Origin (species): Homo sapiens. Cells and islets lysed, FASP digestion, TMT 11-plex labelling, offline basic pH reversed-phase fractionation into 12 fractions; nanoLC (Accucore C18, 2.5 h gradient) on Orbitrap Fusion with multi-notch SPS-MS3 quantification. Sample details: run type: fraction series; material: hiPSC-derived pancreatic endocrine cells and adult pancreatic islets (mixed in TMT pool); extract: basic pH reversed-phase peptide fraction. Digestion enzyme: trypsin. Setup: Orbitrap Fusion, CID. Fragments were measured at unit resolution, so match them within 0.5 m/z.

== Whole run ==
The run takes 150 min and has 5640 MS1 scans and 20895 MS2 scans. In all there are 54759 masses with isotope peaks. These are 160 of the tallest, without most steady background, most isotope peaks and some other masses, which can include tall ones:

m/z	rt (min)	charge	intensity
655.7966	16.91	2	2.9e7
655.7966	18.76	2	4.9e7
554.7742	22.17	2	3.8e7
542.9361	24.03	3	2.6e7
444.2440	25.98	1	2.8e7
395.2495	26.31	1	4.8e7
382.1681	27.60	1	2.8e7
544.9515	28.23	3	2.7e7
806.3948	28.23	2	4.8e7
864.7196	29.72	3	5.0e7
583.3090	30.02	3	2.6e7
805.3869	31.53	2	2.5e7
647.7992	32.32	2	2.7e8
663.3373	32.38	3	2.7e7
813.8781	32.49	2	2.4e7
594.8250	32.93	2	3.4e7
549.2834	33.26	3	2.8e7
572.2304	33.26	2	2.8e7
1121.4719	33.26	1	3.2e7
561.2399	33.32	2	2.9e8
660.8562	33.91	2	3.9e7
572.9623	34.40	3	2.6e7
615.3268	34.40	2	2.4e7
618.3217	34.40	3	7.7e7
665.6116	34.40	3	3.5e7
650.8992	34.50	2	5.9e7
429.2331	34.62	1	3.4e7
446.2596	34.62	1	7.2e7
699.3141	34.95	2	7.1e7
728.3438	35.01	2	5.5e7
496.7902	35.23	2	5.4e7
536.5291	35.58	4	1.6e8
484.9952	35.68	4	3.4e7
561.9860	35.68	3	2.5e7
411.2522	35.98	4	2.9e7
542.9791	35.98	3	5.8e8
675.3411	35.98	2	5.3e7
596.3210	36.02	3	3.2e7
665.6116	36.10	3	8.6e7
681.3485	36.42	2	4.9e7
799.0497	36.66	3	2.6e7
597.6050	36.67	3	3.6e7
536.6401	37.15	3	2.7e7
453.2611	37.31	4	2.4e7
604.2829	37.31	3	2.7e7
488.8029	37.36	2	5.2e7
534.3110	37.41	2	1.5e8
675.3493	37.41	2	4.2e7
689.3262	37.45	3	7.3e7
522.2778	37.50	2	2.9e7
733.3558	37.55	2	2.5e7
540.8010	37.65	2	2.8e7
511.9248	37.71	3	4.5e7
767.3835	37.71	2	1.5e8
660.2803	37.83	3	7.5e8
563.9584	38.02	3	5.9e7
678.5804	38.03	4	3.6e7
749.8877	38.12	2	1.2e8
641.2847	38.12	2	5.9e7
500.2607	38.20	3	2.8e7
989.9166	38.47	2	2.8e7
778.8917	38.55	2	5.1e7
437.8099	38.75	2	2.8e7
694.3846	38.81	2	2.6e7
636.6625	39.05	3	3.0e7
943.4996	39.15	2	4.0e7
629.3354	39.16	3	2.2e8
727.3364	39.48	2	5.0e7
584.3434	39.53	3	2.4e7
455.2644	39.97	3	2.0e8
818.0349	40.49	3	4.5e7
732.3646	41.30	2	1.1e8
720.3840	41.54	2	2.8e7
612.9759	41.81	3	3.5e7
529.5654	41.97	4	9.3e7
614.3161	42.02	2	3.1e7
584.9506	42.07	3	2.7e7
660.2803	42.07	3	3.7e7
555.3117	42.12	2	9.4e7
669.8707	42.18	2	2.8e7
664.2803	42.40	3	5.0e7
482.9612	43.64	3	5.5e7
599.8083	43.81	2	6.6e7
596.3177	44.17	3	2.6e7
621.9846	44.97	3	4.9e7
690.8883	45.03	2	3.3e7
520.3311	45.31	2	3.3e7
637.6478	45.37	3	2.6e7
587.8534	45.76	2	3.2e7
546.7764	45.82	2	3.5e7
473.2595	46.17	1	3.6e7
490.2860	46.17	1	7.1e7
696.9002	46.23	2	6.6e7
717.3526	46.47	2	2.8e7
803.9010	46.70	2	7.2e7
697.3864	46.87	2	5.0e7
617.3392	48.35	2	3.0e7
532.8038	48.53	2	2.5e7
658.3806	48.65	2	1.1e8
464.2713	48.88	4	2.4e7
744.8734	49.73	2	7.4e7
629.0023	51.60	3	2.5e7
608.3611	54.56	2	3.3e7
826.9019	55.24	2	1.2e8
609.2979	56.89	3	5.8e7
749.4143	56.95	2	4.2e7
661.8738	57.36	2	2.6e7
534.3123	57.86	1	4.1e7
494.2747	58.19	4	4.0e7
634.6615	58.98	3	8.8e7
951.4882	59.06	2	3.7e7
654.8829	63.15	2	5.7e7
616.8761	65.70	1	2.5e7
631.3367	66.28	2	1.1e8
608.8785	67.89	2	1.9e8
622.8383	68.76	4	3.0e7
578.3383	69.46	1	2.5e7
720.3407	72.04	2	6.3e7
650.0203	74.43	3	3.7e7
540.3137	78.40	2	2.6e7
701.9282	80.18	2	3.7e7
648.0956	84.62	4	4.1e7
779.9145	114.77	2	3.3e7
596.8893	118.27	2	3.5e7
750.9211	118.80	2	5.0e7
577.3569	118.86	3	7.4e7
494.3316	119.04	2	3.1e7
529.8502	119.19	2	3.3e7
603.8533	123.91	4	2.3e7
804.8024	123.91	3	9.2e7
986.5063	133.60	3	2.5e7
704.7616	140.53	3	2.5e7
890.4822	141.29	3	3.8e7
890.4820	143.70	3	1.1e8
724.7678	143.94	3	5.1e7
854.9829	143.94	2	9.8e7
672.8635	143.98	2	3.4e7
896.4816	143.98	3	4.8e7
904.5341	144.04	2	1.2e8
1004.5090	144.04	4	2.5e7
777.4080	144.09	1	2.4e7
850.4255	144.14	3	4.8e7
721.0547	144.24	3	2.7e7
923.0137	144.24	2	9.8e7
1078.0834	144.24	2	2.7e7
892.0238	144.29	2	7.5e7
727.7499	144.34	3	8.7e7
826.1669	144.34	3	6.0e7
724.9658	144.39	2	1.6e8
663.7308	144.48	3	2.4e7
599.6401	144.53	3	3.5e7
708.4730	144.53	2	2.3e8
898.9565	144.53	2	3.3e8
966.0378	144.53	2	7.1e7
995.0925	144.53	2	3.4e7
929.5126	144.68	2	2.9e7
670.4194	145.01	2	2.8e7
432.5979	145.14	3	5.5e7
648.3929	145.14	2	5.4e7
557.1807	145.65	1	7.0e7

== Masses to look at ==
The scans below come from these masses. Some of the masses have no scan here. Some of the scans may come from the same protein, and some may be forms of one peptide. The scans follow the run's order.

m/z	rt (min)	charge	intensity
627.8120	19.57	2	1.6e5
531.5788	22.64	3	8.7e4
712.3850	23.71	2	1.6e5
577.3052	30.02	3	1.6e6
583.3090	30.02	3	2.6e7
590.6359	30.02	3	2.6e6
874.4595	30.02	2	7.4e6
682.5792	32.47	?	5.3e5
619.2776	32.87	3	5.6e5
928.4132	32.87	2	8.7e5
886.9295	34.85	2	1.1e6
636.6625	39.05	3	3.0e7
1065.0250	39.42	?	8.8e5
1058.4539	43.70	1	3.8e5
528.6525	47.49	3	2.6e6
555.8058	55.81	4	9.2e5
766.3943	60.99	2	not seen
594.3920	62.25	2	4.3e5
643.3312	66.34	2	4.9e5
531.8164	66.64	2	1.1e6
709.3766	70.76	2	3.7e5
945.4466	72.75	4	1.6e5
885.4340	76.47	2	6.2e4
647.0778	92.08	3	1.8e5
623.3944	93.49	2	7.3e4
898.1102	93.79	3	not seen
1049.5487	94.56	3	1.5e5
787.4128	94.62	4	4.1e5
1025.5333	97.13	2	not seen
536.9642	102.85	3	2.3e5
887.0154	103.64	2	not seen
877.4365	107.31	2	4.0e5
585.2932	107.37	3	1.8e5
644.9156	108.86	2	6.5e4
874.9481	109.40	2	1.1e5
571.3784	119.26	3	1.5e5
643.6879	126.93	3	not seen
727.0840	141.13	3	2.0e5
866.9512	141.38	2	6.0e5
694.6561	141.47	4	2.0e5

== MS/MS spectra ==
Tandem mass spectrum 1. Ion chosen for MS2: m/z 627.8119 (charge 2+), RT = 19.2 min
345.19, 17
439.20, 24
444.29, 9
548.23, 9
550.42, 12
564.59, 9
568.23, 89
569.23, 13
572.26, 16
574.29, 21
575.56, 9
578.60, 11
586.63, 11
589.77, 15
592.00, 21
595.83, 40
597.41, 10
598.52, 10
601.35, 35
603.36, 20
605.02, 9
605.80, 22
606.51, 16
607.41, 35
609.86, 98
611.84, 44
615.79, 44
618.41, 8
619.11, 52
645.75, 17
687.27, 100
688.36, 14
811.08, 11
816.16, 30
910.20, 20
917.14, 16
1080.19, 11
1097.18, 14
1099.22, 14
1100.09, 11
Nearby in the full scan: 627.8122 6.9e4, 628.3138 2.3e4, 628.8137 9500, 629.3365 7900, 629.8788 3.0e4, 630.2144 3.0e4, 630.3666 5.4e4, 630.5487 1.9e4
Identified fragments: b1+ (345.19), y3+ (439.20), b2+ (444.29), y4+ (568.23), y4+ iso1 (569.23), b3+ (572.26), precursor-H2O++ (619.11), b4+ (687.27), b4+ iso1 (688.36)
Rank 1: [TMT6plex]-DVQDETYR (confidence 99%)

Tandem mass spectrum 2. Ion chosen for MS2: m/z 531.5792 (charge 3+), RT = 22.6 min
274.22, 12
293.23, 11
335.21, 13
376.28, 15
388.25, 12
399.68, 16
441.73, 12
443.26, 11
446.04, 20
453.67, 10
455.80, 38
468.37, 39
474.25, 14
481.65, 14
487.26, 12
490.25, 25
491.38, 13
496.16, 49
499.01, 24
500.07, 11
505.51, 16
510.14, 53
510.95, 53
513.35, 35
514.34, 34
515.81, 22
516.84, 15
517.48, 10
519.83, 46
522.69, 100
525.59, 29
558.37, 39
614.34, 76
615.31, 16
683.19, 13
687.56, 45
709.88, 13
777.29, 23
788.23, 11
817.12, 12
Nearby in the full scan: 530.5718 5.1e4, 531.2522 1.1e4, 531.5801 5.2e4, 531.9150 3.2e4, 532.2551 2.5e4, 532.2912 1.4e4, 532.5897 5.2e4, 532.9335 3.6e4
Identified fragments: b2+ (388.25), y3+ (443.26), b6++ (453.67), y7++ (490.25), y4+ (558.37), b4+ (614.34), b4+ iso1 (615.31), y5+ (687.56), b10++ (709.88), b5+ (777.29)
Rank 1: [TMT6plex]-ASPEYEEN[Deamidated]MHR (confidence 98%)

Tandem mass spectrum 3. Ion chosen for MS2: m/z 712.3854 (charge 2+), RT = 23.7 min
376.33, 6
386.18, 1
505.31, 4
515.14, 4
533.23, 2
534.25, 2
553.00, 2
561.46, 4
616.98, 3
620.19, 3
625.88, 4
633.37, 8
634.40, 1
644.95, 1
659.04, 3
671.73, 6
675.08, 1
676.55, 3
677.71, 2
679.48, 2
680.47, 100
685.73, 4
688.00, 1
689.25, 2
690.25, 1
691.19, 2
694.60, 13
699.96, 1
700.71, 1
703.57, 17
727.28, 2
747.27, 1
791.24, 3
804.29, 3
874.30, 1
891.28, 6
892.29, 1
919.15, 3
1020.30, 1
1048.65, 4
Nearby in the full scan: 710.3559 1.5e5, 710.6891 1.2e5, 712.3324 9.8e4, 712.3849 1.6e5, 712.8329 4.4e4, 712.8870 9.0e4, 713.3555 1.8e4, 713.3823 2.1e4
Identified fragments: y1+ (376.33), y4+ (633.37), y4+ iso1 (634.40), b4+ (676.55), precursor-H2O++ (703.57), b5+ (791.24), b8+ (1048.65)
Rank 1: [TMT6plex]-NNM[Oxidation]ADVSAK[TMT6plex] (confidence 70%) or [TMT6plex]-M[Oxidation]REQEEK[TMT6plex] (confidence 10%)

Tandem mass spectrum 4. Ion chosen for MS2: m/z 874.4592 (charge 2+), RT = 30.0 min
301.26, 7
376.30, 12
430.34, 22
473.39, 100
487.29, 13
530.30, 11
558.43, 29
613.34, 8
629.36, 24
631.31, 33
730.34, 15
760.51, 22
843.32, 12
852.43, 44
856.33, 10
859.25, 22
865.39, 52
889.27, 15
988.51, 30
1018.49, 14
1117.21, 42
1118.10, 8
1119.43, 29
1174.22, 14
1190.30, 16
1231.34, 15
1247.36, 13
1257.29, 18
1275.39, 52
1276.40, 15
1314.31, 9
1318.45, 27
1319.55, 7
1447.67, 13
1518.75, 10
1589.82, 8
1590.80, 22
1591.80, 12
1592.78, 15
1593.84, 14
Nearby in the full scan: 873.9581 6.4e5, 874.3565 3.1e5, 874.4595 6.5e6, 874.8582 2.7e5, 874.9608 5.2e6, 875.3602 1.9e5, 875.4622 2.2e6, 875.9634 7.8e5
Identified fragments: b1+ (301.26), y1+ (376.30), b2+ (430.34), y2+ (473.39), b3+ (487.29), a4+ (530.30), b4+ (558.43), y4-H2O+ (613.34), b5+ (629.36), y4+ (631.31), b6+ (730.34), y5+ (760.51), b7+ (859.25), precursor-H2O++ (865.39), y6+ (889.27), b8+ (988.51), y7+ (1018.49), b9+ (1117.21), b9+ iso1 (1118.10), y8+ (1119.43), b10+ (1174.22), y9+ (1190.30), b11+ (1275.39), b11+ iso1 (1276.40), y11+ (1318.45), y11+ iso1 (1319.55), y12+ (1447.67)
Rank 1: [TMT6plex]-AEGAATEEEGTPK[TMT6plex] (confidence 99%)

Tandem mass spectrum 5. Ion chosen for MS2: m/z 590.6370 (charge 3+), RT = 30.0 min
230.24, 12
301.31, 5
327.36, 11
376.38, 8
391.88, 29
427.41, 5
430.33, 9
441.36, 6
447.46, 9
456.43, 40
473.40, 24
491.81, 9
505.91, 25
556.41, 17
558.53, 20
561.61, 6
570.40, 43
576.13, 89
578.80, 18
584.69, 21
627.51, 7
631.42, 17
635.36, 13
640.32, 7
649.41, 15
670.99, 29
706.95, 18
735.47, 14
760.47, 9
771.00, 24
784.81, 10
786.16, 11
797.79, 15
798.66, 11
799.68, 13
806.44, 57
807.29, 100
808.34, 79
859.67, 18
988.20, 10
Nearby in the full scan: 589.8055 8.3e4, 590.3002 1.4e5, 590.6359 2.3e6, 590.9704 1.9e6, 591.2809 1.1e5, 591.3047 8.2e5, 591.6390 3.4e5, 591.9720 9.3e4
Against scan 4, the neutral mass is about 21.99 Da heavier. Recurring here: scan 4's b1+, b4+, b7+, y1+, y2+, y4+ and y5+.
Identified fragments: b1+ (301.31), y1+ (376.38), b2+ or b7++ (430.33), y6-H2O++ (447.46), y6++ (456.43), y2+ (473.40), b8++ (505.91), y3-H2O+ (556.41), b4+ (558.53), b9-H2O++ (561.61), b9++ (570.40), y4+ (631.42), b11-H2O++ (640.32), b11++ (649.41), y11++ (670.99), y12++ (735.47), y5+ (760.47), b7+ (859.67)
Rank 1: [TMT6plex]-AEGAATEEEGTPK[TMT6plex] plus a sodium ion in place of a proton (+21.982 Da), site not determined (confidence 90%)

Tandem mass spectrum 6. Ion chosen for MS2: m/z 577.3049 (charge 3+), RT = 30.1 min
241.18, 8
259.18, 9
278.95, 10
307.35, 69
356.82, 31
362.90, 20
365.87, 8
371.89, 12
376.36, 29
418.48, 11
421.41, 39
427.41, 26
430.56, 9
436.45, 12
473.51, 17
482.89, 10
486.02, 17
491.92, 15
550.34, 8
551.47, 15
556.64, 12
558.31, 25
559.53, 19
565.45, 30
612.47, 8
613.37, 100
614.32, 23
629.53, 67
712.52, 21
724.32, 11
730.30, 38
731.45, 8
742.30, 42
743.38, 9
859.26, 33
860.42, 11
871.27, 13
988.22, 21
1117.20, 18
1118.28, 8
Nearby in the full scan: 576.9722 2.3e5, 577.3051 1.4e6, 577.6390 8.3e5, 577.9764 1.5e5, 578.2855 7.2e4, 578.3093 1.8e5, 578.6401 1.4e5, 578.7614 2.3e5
Against scan 4, the neutral mass is about 18.01 Da lighter. The peaks in common include scan 4's b4+, b6+, b7+, y1+ and y2+. Moved by the same mass: that scan's y4+ to 613.37, y5+ to 742.30, y6+ to 871.27.
Identified fragments: y3++ (278.95), y4++ (307.35), b6-H2O++ (356.82), b6++ (365.87), y5++ (371.89), y1+ (376.36), b7-H2O++ (421.41), y6-H2O++ (427.41), b7++ (430.56), y6++ (436.45), y2+ (473.51), y7-H2O++ (491.92), b9-H2O++ (550.34), y8++ (551.47), b4+ (558.31), y4+ (613.37), y4+ iso1 (614.32), b11++ (629.53), y5-H2O+ (724.32), b6+ (730.30), b6+ iso1 (731.45), y5+ (742.30), y5+ iso1 (743.38), b7+ (859.26), b7+ iso1 (860.42), y6+ (871.27)
Rank 1: [TMT6plex]-AEGAATEEEGT[Dehydrated]PK[TMT6plex] (confidence 90%)

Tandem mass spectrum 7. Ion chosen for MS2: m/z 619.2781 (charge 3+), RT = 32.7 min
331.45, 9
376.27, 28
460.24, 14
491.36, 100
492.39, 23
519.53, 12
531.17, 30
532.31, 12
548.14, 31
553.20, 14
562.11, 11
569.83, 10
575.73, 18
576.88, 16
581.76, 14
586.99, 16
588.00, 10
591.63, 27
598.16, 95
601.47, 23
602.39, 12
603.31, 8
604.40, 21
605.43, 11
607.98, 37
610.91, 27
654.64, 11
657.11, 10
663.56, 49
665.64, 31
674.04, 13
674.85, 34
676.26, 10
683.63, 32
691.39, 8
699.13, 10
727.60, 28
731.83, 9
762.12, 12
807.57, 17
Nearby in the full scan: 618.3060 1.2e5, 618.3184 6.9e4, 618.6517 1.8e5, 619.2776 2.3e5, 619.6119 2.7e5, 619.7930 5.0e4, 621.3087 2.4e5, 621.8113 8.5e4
Identified fragments: y1+ (376.27), b4+ (460.24), y2+ (491.36), y2+ iso1 (492.39), y8++ (519.53), b5+ (531.17), b5+ iso1 (532.31), y9++ (548.14), y10++ (591.63), y3+ (604.40), y12++ (663.56), b15++ (683.63), y4+ (691.39), y13++ (699.13), y14++ (727.60), y15++ (807.57)
Rank 1: [Acetyl]-AEC[Carbamidomethyl]GASGSGSSGDSLDK[TMT6plex] (confidence 99%)

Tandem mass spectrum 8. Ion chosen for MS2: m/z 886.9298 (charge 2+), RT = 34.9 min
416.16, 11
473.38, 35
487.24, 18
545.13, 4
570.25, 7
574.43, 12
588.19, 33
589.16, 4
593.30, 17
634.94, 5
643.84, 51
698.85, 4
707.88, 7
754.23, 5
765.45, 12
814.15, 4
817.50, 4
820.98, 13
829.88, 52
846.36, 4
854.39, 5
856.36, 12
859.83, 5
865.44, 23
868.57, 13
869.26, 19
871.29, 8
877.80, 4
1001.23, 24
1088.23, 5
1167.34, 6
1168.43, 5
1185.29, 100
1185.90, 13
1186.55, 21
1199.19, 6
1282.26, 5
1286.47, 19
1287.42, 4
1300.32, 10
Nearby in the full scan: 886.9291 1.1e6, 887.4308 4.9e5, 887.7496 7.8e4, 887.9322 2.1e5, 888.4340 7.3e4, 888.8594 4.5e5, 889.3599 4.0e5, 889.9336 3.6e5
Identified fragments: -
Rank 1: not identified

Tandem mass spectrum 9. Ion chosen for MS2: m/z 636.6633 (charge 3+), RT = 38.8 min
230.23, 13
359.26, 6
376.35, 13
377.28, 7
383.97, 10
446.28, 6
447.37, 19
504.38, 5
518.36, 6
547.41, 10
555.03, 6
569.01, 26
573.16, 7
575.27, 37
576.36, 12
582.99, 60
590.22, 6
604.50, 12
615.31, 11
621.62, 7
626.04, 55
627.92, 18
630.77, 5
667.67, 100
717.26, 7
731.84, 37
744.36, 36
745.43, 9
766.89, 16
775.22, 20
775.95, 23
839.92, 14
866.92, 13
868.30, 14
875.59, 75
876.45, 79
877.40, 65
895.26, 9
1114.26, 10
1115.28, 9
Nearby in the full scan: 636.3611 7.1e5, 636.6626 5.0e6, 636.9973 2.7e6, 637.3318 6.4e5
Identified fragments: y1+ (376.35), b2+ (446.28), y2+ (447.37), a3+ (547.41), y9++ (555.03), b3+ (575.27), b9++ (582.99), precursor-H2O+++ (630.77), y11++ (667.67), y5+ (744.36), y5+ iso1 (745.43), y13++ (775.22), y6+ (895.26)
Rank 1: [TMT6plex]-ESEPQAAAEPAEAK[TMT6plex] plus a sodium ion in place of a proton (+21.982 Da), site not determined (confidence 90%)

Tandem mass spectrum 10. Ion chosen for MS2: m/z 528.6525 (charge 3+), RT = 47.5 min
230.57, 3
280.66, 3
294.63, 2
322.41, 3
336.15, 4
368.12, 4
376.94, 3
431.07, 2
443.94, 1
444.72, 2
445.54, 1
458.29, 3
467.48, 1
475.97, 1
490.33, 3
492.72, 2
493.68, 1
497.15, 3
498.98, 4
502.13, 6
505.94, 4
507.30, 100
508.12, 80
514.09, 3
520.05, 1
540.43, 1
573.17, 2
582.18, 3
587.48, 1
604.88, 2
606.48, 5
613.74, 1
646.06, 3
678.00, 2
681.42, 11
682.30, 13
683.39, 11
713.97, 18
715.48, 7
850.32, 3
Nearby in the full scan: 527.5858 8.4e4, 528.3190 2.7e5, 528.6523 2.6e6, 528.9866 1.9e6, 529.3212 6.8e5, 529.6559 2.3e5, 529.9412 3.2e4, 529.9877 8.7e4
Identified fragments: b6++ (604.88), y3+ (606.48)
Rank 1: [TMT6plex]-K[TMT6plex]M[Oxidation]PFTEK[TMT6plex] (confidence 90%)

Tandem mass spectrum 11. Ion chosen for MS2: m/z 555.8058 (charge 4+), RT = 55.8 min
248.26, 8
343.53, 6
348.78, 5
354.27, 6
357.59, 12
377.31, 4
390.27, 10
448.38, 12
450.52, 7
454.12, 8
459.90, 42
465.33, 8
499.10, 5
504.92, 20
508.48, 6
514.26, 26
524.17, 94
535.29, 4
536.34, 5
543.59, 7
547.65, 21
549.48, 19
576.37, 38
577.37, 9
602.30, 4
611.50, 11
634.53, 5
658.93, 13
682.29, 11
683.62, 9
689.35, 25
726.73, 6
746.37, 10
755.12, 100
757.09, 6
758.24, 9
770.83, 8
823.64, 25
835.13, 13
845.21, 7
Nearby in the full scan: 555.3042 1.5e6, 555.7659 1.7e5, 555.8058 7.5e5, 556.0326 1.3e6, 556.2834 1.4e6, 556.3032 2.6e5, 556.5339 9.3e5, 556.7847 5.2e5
Identified fragments: -
Rank 1: not identified

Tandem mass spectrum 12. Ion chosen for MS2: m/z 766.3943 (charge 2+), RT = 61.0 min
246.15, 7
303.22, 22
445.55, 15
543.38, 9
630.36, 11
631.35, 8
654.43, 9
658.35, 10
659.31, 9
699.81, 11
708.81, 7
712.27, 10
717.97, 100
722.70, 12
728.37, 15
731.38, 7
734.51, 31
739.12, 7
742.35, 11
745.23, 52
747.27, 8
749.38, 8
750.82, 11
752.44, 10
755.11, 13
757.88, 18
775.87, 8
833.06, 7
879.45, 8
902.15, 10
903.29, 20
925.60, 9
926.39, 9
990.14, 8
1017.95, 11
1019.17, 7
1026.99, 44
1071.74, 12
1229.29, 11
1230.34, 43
Identified fragments: y2+ (303.22), b3+ (543.38), y5+ (630.36), b4+ (658.35), y6-NH3+ (728.37), y6+ (745.23), b6+ (902.15)
Rank 1: [TMT6plex]-VVDDEDLVDQR (confidence 98%)

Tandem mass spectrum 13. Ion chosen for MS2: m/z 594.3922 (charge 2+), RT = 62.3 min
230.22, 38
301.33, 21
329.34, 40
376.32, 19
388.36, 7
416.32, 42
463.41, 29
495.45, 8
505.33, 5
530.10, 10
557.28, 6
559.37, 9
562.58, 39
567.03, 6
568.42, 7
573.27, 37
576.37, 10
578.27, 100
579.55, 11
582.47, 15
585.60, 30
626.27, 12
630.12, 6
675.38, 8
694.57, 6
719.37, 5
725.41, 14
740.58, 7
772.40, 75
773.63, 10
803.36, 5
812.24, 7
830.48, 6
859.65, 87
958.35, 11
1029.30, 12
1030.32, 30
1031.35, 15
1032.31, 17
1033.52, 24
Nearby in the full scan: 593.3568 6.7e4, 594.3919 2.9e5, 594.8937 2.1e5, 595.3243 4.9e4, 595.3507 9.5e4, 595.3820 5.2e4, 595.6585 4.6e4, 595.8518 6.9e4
Identified fragments: a1+ (301.33), b1+ (329.34), y1+ (376.32), a2+ (388.36), b2+ (416.32), y2+ (463.41), b3-H2O+ (495.45), y3+ (562.58), precursor-H2O++ (585.60), b4+ (626.27), y4+ (675.38), b5+ (725.41), y5+ (772.40), y6+ (859.65)
Rank 1: [TMT6plex]-VSPIVSK[TMT6plex] (confidence 99%)

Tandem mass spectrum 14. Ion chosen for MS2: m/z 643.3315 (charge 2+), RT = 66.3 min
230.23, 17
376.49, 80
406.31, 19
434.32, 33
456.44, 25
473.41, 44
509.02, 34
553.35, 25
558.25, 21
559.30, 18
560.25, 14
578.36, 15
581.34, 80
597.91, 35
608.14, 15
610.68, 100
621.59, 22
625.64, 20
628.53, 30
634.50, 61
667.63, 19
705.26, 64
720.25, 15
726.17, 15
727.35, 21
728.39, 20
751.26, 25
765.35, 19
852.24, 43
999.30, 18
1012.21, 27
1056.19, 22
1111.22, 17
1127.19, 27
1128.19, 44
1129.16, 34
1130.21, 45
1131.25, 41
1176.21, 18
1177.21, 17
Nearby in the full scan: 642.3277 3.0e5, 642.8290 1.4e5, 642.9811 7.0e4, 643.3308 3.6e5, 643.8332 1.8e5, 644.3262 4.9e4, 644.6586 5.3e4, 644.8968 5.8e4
Identified fragments: a2+ (406.31), b2+ or y3+ (434.32), a3+ (553.35), b3+ (581.34), y5+ (608.14), precursor-H2O++ (634.50), y6+ (705.26), b5+ (765.35), y7+ (852.24), y8+ (999.30), b7+ (1012.21)
Rank 1: [TMT6plex]-GFFPSSC[Carbamidomethyl]VR (confidence 99%)

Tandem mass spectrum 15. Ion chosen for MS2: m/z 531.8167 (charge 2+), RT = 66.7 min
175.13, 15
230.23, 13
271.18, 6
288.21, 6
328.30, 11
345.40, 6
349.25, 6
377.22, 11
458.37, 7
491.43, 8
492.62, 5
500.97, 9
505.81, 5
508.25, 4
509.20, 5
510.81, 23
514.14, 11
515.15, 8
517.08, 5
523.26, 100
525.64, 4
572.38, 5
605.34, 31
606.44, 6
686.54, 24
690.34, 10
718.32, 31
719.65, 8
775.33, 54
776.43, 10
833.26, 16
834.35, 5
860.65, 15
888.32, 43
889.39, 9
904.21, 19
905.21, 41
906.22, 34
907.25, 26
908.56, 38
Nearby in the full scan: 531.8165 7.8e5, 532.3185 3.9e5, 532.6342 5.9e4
Identified fragments: y1+ (175.13), y2-NH3+ (271.18), y2+ (288.21), y3-NH3+ (328.30), y3+ (345.40), a1+ (349.25), b1+ (377.22), y4+ (458.37), b2+ (491.43), precursor-H2O++ (523.26), y5+ (572.38), b3+ (605.34), b3+ iso1 (606.44), y6+ (686.54), a4+ (690.34), b4+ (718.32), b5+ (775.33), b5+ iso1 (776.43), b6+ (888.32), b6+ iso1 (889.39)
Rank 1: [TMT6plex]-FNNLGLR (confidence 99%)

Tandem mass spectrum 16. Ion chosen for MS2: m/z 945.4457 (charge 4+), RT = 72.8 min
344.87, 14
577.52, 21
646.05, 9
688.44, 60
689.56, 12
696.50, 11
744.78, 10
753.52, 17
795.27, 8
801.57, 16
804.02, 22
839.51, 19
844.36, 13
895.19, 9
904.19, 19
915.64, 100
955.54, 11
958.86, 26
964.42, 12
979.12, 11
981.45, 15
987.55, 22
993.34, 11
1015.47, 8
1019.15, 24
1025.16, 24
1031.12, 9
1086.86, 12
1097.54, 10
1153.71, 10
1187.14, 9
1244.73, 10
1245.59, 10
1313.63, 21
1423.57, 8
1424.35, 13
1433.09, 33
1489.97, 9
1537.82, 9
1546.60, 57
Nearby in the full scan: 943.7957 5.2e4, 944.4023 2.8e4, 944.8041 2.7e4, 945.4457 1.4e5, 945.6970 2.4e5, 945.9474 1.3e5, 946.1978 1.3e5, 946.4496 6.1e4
Identified fragments: y4++ (344.87), y9++ (577.52), y10++ or y16+++ (646.05), y4+ (688.44), y4+ iso1 (689.56), y11++ (696.50), y12++ (753.52), y5+ (801.57), y13++ (804.02), y14++ (839.51), b6+ (844.36), y15-H2O++ (895.19), y15++ (904.19), b7+ (915.64), y24+++ (955.54), b18++ (1086.86), y18++ (1097.54), y9+ (1153.71), b22++ (1313.63), y24++ (1433.09), b26++ (1489.97), b27++ (1546.60)
Rank 1: [TMT6plex]-AEGNN[Deamidated]QAPGEEEEEEEEATNTHPPASLPSQK[TMT6plex] (confidence 40%) or [TMT6plex]-AEGN[Deamidated]NQAPGEEEEEEEEATNTHPPASLPSQK[TMT6plex] (confidence 35%) or [TMT6plex]-AEGNNQ[Deamidated]APGEEEEEEEEATNTHPPASLPSQK[TMT6plex] (confidence 10%)

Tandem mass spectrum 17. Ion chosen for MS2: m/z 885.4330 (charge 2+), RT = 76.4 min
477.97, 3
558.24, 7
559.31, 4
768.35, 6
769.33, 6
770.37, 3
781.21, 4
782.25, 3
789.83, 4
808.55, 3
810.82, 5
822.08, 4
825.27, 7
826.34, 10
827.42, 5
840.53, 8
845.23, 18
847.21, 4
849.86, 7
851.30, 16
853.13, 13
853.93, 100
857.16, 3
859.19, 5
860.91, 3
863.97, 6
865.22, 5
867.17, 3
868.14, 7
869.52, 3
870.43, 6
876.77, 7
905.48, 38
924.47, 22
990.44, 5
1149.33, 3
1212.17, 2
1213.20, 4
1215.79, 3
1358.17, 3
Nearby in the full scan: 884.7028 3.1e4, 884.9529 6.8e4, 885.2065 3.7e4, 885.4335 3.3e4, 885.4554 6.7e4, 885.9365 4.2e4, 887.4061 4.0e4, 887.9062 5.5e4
Identified fragments: b3+ (558.24), b5+ (859.19), b6+ (990.44)
Rank 1: [TMT6plex]-NVDWDMM[Oxidation]EQK[TMT6plex] (confidence 85%) or [TMT6plex]-NVDWDM[Oxidation]MEQK[TMT6plex] (confidence 5%)

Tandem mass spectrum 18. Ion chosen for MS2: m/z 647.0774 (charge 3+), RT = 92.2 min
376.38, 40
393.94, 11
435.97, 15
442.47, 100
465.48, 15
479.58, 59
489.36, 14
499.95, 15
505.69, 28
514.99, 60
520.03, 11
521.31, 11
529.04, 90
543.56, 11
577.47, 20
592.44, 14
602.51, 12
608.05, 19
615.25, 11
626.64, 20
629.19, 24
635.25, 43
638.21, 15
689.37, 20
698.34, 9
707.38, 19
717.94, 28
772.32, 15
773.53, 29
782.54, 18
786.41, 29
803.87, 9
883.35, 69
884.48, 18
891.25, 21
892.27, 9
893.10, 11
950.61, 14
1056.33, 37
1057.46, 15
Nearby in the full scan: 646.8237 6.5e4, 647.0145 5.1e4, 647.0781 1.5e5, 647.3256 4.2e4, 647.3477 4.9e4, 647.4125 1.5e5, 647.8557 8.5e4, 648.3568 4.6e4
Identified fragments: y1+ (376.38), y5++ (393.94), b4++ (435.97), y6++ (442.47), b5++ (479.58), y2+ (489.36), b6++ (529.04), b7++ (577.47), y3+ (602.51), y4+ (689.37), b11-H2O++ (773.53), b11++ (782.54), y5+ (786.41), y6+ (883.35), y6+ iso1 (884.48), b6+ (1056.33), b6+ iso1 (1057.46)
Rank 1: [TMT6plex]-K[TMT6plex]GPESVPPSLLK[TMT6plex] (confidence 99%)

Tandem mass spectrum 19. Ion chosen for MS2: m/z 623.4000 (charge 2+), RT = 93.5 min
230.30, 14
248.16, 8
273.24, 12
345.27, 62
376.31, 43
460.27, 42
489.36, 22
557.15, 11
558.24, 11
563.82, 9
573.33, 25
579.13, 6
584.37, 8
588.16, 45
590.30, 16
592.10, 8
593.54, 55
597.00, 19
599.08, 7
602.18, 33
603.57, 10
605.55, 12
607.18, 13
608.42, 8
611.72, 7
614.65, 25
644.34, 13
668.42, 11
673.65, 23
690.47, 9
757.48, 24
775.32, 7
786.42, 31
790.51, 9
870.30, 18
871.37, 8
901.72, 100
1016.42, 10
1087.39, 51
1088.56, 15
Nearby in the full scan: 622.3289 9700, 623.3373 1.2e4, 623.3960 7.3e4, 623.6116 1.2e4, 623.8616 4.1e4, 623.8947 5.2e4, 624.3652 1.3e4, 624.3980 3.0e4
Identified fragments: y1+ (376.31), y2+ (489.36), b3+ (573.33), y3-H2O+ (584.37), precursor-H2O++ (614.65), b4+ (644.34), b5+ (757.48)
Rank 1: [TMT6plex]-NTQAILK[TMT6plex] (confidence 60%)

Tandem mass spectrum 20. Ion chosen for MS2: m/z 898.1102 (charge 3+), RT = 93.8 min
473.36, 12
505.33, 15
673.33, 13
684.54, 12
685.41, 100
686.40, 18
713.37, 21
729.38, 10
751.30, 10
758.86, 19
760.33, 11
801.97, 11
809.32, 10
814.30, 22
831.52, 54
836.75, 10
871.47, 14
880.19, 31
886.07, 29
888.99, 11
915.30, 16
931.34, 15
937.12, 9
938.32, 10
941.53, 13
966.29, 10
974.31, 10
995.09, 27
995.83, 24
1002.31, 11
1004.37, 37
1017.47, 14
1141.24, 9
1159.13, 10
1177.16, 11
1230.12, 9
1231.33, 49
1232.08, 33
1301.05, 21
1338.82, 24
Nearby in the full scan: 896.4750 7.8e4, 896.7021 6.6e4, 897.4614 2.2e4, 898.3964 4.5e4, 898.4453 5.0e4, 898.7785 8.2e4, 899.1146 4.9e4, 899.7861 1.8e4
Identified fragments: b2+ (505.33), b4+ (673.33), y4+ (685.41), y4+ iso1 (686.40), b12++ (758.86), b5+ (760.33), y5+ (814.30), b6+ (831.52), y6+ (915.30), y7+ (1002.31), b17++ (1004.37), b19++ (1231.33)
Rank 1: [TMT6plex]-FQPASAPAEDC[Carbamidomethyl]ISSSTEPK[TMT6plex]PD (confidence 90%)

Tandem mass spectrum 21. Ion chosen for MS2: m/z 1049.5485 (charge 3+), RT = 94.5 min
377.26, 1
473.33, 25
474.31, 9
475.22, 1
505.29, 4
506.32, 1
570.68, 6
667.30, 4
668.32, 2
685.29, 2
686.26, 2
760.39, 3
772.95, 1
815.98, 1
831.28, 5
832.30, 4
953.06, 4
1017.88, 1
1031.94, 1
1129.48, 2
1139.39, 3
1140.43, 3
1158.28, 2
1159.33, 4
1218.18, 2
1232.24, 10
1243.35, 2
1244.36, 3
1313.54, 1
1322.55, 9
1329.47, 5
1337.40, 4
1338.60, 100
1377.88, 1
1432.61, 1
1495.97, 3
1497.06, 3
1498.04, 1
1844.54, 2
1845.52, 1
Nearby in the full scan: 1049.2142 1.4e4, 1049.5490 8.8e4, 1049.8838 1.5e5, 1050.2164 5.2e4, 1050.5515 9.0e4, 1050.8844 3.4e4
Compared with scan 20, this peptide measures about 454.31 Da heavier. Shared peaks include that scan's b2+, b5+ and b6+. Moved by the same mass: that scan's y4+ to 1139.39 (y6+ here).
Identified fragments: y2+ (473.33), y2+ iso1 (474.31), b2+ (505.29), b2+ iso1 (506.32), y4-H2O+ (667.30), y4+ (685.29), b5+ (760.39), b6+ (831.28), y6+ (1139.39), b10+ (1243.35), b21++ (1337.40)
Rank 1: [TMT6plex]-FQPASAPAEDC[Carbamidomethyl]ISSSTEPK[TMT6plex]PDPK[TMT6plex] (confidence 90%)

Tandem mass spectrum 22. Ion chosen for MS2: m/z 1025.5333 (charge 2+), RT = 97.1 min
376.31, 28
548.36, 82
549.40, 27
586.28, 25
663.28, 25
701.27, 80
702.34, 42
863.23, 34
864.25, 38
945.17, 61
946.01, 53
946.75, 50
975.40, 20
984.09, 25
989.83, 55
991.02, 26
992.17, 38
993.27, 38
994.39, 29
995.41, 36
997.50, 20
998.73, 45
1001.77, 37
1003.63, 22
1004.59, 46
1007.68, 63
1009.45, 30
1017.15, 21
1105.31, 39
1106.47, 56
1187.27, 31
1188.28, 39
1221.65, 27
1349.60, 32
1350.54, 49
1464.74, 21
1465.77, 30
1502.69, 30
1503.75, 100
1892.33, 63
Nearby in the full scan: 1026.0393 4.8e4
Identified fragments: y1+ (376.31), y3+ (548.36), y3+ iso1 (549.40), b3+ (586.28), y4+ (663.28), b4+ (701.27), b4+ iso1 (702.34), y6+ (863.23), b6+ (945.17), y7-NH3+ (975.40), y7+ (992.17), precursor-NH3++ (1017.15), y8+ (1105.31), b8+ (1187.27), y10+ (1349.60), y11+ (1464.74), b11+ (1502.69)
Rank 1: [TMT6plex]-NLEDEDIESIDATK[TMT6plex] (confidence 99%)

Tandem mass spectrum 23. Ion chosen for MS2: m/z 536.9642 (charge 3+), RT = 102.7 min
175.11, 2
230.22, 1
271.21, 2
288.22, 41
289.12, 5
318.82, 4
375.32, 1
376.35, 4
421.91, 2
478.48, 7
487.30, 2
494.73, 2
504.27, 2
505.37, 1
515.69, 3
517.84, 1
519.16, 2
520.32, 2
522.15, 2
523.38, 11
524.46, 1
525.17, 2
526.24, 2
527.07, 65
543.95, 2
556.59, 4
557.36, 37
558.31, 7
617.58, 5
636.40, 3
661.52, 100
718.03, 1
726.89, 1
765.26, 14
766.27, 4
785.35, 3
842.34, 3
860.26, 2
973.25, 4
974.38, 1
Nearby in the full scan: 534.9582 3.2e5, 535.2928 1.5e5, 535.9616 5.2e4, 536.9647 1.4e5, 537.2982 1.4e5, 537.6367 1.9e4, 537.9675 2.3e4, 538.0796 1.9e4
Identified fragments: -
Rank 1: unassigned

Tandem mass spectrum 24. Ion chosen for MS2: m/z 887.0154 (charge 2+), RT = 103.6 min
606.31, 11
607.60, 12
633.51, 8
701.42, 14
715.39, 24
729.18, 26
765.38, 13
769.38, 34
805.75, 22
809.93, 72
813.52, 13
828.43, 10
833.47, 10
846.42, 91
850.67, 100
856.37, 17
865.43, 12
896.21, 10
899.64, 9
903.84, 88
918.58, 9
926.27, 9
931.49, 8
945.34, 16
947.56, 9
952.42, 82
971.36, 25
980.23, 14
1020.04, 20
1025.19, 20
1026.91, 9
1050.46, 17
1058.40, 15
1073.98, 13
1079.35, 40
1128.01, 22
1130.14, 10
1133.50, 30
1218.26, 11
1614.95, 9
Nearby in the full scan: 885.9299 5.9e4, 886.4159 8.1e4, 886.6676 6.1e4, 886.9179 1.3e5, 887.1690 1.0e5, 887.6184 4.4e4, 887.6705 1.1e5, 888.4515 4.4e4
Identified fragments: b4+ (715.39), b11++ (813.52), b5+ (828.43), y6-H2O+ (856.37), y7+ (945.34), y8+ (1058.40)
Rank 1: [TMT6plex]-ELQDLALQGAK[TMT6plex]E (confidence 35%)

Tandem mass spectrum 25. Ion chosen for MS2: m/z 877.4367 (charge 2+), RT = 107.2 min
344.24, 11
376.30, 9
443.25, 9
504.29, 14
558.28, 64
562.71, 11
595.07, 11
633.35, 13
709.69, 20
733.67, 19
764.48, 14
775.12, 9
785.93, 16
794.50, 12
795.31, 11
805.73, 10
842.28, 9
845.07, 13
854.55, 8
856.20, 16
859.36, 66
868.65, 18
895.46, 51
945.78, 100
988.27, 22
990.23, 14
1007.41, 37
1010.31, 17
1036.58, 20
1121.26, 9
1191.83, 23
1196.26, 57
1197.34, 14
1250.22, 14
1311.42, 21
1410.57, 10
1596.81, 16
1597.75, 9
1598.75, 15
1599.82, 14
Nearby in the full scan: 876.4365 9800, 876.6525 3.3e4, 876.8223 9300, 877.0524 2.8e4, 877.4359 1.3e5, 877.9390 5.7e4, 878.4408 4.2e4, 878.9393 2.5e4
Against scan 17, the neutral mass is about 15.99 Da lighter. The peaks in common include that scan's b3+, b5+ and b6+.
Identified fragments: b1+ (344.24), y1+ (376.30), b2+ (443.25), y2+ (504.29), b3+ (558.28), y3+ (633.35), y4+ (764.48), b5-NH3+ (842.28), b5+ (859.36), precursor-H2O++ (868.65), y5+ (895.46), b6+ (990.23), y6+ (1010.31), b7+ (1121.26), y7+ (1196.26), y7+ iso1 (1197.34), y8+ (1311.42), y9+ (1410.57)
Rank 1: [TMT6plex]-NVDWDMMEQK[TMT6plex] (confidence 99%)

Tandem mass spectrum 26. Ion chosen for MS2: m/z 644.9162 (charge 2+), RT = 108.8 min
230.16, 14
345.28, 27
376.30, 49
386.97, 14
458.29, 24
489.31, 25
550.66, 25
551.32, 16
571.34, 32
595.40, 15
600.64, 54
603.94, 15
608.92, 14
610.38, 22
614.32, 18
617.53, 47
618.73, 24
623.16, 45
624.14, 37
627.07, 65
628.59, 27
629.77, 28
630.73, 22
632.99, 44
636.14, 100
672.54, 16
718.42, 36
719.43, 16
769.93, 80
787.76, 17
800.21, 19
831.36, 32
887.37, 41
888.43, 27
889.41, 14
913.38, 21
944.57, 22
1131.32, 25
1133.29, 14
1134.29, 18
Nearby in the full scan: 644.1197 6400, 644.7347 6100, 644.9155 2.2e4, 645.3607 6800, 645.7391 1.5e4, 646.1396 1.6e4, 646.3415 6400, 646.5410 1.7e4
Identified fragments: b1+ (345.28), y1+ (376.30), b2+ (458.29), y2+ (489.31), b3+ (571.34), y3+ (617.53), y3+ iso1 (618.73), precursor-H2O++ (636.14), b4+ (672.54), y4+ (718.42), y4+ iso1 (719.43), y5+ (831.36), y6+ (944.57)
Rank 1: [TMT6plex]-DILTQLK[TMT6plex] (confidence 99%)

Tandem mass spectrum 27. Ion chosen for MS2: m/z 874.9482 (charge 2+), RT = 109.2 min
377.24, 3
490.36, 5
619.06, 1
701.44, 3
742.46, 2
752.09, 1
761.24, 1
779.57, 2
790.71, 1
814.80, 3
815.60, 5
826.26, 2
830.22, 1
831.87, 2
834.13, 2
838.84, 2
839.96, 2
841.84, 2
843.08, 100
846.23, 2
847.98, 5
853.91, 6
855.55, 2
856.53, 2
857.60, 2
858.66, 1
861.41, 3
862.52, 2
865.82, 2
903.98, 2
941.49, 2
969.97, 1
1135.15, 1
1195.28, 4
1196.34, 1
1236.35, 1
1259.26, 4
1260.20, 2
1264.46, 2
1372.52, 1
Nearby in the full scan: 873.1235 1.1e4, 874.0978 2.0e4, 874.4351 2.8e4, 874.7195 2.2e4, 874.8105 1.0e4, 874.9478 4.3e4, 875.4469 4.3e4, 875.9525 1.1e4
Identified fragments: b1+ (377.24), b2+ (490.36), precursor-H2O++ (865.82), b9+ (1264.46)
Rank 1: [TMT6plex]-FLPSYQAVEYM[Oxidation]R (confidence 70%)

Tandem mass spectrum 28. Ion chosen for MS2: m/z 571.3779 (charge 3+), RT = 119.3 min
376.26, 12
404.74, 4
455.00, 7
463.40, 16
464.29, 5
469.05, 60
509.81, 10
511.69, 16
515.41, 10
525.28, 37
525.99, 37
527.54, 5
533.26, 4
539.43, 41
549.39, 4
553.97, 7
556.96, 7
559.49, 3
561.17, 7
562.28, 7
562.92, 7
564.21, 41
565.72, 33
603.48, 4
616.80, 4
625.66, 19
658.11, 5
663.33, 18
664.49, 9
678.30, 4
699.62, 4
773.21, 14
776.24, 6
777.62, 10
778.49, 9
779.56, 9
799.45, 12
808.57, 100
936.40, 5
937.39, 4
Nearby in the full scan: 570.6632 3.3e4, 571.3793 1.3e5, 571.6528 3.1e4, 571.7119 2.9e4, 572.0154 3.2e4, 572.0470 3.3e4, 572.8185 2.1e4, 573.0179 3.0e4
Identified fragments: y1+ (376.26), b5++ (404.74), y2+ (463.40), y2+ iso1 (464.29), b6++ (469.05), y7++ (509.81), b7++ (525.28), y3+ (564.21), precursor-H2O+++ (565.72), b9++ (625.66), y4+ (663.33), y4+ iso1 (664.49), b5+ (808.57)
Rank 1: [TMT6plex]-RPLVLQLVTSK[TMT6plex] (confidence 99%)

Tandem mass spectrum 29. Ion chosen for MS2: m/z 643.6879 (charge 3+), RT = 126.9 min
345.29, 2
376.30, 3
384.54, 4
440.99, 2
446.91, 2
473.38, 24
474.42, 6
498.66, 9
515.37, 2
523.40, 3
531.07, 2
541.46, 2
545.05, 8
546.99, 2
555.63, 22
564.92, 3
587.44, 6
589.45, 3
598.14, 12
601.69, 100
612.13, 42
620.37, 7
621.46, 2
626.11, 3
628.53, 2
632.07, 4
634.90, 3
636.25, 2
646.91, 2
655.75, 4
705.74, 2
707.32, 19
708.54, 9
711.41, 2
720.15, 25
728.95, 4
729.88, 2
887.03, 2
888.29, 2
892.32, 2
Identified fragments: y1+ (376.30), y2-H2O+ (473.38), y2-H2O+ iso1 (474.42), y3+ (620.37), y3+ iso1 (621.46), b9++ (720.15)
Rank 1: [TMT6plex]-RRLVC[Carbamidomethyl]FTM[Oxidation]EDK[TMT6plex] (confidence 30%)

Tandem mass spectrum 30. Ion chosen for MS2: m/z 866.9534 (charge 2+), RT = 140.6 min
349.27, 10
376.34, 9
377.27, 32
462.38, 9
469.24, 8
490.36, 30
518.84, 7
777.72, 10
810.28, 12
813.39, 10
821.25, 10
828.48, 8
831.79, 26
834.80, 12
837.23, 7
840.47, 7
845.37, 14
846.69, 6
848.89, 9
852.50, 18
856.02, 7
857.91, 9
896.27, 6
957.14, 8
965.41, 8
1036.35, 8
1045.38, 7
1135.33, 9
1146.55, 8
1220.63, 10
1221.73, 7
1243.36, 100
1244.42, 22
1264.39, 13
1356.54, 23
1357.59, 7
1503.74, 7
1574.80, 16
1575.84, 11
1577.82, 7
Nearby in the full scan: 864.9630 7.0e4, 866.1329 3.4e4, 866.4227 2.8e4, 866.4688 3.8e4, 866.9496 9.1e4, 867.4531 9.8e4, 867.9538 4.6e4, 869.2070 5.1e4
Identified fragments: a1+ (349.27), b1+ (377.27), a2+ (462.38), y3+ (469.24), b2+ (490.36), b5+ (837.23), precursor-H2O++ (857.91), y7+ (896.27), b6+ (965.41), b7+ (1036.35), b8+ (1135.33), y9+ (1146.55), y10+ (1243.36), y10+ iso1 (1244.42), b9+ (1264.39), y11+ (1356.54), y11+ iso1 (1357.59)
Rank 1: [TMT6plex]-FLPSYQAVEYMR (confidence 99%)

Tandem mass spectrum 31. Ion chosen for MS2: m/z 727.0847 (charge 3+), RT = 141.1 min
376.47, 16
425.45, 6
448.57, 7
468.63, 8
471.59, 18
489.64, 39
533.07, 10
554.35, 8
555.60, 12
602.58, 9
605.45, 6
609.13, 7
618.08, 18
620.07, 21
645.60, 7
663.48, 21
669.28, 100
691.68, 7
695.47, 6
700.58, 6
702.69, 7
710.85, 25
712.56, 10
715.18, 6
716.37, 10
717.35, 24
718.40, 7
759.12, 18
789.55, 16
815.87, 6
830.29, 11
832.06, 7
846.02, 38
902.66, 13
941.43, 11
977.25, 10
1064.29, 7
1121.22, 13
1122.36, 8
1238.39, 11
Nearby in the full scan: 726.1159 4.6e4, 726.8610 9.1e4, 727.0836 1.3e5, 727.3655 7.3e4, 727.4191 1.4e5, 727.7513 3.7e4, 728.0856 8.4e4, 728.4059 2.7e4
Identified fragments: -
Rank 1: unknown

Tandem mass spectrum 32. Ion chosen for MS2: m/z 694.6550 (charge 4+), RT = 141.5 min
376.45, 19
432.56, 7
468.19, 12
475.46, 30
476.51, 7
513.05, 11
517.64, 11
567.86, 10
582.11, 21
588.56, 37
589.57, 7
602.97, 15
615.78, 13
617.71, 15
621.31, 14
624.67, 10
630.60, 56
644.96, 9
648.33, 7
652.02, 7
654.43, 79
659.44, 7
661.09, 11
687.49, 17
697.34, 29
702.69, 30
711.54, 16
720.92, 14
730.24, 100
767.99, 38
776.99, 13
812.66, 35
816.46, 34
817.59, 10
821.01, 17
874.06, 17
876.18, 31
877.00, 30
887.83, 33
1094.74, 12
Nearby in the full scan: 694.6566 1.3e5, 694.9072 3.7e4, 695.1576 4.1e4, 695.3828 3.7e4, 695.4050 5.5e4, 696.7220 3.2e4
Identified fragments: y1+ (376.45), b3++ (432.56), b4++ (468.19), y2+ (475.46), y2+ iso1 (476.51), y7++ (513.05), b5++ (517.64), b6++ or y14+++ (582.11), y3+ (588.56), y3+ iso1 (589.57), b7++ (617.71), b13+++ (630.60), b8-H2O++ (652.02), b14+++ (654.43), b8++ (661.09), y4+ (687.49), b15+++ (697.34), b9-H2O++ (702.69), b9++ (711.54), b16+++ (730.24), b17+++ or b10-H2O++ (767.99), b10++ (776.99), b11++ (812.66), y5+ (816.46), y5+ iso1 (817.59), y6+ (887.83), b16++ (1094.74)
Rank 1: [TMT6plex]-K[TMT6plex]IYAVEASTMAQHAEVLVK[TMT6plex] (confidence 99%)

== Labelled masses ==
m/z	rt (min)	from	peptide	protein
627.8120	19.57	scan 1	[TMT6plex]-DVQDETYR	PUS1
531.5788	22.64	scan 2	[TMT6plex]-ASPEYEEN[Deamidated]MHR	ERP27
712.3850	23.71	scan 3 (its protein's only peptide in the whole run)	[TMT6plex]-NNM[Oxidation]ADVSAK[TMT6plex] (uncertain)	RUSF1, if the peptide is right (rests on one peptide)
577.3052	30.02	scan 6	[TMT6plex]-AEGAATEEEGT[Dehydrated]PK[TMT6plex]	BASP1
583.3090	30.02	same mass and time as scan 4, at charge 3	[TMT6plex]-AEGAATEEEGTPK[TMT6plex]	BASP1
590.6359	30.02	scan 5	[TMT6plex]-AEGAATEEEGTPK[TMT6plex] with a sodium ion in place of a proton (+21.982 Da) (unlocalised)	BASP1
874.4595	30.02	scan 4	[TMT6plex]-AEGAATEEEGTPK[TMT6plex]	BASP1
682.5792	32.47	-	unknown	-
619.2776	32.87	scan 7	[Acetyl]-AEC[Carbamidomethyl]GASGSGSSGDSLDK[TMT6plex]	PANK4
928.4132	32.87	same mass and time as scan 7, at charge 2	[Acetyl]-AEC[Carbamidomethyl]GASGSGSSGDSLDK[TMT6plex]	PANK4
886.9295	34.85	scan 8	unknown	-
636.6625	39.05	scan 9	[TMT6plex]-ESEPQAAAEPAEAK[TMT6plex] plus a sodium ion in place of a proton (+21.982 Da), site not determined	BASP1
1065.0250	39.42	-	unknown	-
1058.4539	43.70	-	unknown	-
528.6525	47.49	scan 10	[TMT6plex]-K[TMT6plex]M[Oxidation]PFTEK[TMT6plex]	XRCC6
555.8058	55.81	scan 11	unknown	-
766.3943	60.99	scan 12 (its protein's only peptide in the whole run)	[TMT6plex]-VVDDEDLVDQR	CCDC80 (rests on one peptide)
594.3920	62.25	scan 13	[TMT6plex]-VSPIVSK[TMT6plex]	KIF1A
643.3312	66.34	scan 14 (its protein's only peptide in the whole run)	[TMT6plex]-GFFPSSC[Carbamidomethyl]VR	DNMBP (rests on one peptide)
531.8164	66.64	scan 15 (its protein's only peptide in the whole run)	[TMT6plex]-FNNLGLR	LRRC14 (rests on one peptide)
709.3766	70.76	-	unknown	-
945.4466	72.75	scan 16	[TMT6plex]-AEGNN[Deamidated]QAPGEEEEEEEEATNTHPPASLPSQK[TMT6plex] (site uncertain)	CHGA
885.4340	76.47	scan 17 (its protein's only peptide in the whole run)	[TMT6plex]-NVDWDMM[Oxidation]EQK[TMT6plex] (site uncertain)	PRKCI (rests on one peptide)
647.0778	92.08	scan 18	[TMT6plex]-K[TMT6plex]GPESVPPSLLK[TMT6plex]	FOCAD
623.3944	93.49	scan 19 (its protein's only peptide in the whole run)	[TMT6plex]-NTQAILK[TMT6plex] (uncertain)	MYH1, if the peptide is right (rests on one peptide)
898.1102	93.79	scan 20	[TMT6plex]-FQPASAPAEDC[Carbamidomethyl]ISSSTEPK[TMT6plex]PD	CKAP5
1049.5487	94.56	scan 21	[TMT6plex]-FQPASAPAEDC[Carbamidomethyl]ISSSTEPK[TMT6plex]PDPK[TMT6plex]	CKAP5
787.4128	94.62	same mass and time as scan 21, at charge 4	[TMT6plex]-FQPASAPAEDC[Carbamidomethyl]ISSSTEPK[TMT6plex]PDPK[TMT6plex]	CKAP5
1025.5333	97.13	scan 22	[TMT6plex]-NLEDEDIESIDATK[TMT6plex]	ERP27
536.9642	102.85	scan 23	unknown	-
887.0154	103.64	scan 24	[TMT6plex]-ELQDLALQGAK[TMT6plex]E (only a guess)	CHGA, if the peptide is right
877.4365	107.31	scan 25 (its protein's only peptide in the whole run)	[TMT6plex]-NVDWDMMEQK[TMT6plex]	PRKCI (rests on one peptide)
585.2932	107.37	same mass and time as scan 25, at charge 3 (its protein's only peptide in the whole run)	[TMT6plex]-NVDWDMMEQK[TMT6plex]	PRKCI (rests on one peptide)
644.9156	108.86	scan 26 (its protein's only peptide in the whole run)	[TMT6plex]-DILTQLK[TMT6plex]	BLM (rests on one peptide)
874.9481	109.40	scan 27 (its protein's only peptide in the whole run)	[TMT6plex]-FLPSYQAVEYM[Oxidation]R (uncertain)	AGA, if the peptide is right (rests on one peptide)
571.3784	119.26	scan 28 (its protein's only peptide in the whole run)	[TMT6plex]-RPLVLQLVTSK[TMT6plex]	DNM3 (rests on one peptide)
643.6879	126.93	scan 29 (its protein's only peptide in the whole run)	[TMT6plex]-RRLVC[Carbamidomethyl]FTM[Oxidation]EDK[TMT6plex] (only a guess)	SARDH, if the peptide is right (rests on one peptide)
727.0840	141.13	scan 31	unknown	-
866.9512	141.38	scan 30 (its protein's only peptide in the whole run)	[TMT6plex]-FLPSYQAVEYMR	AGA (rests on one peptide)
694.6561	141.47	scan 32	[TMT6plex]-K[TMT6plex]IYAVEASTMAQHAEVLVK[TMT6plex]	CARM1

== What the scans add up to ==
- Scans 2 and 22: 2 peptides of Endoplasmic reticulum resident protein 27 (ERP27, Q96DN0). These scans cover residues 118-131 and 171-181 of its 273 residues.
- Scans 4, 5, 6 and 9: 2 peptides of Brain acid soluble protein 1 (BASP1, P80723). These scans cover residues 26-52 of its 227 residues.
- Scans 20 and 21: 2 peptides of Cytoskeleton-associated protein 5 (CKAP5, Q14008). These scans cover residues 1103-1125 of its 2032 residues.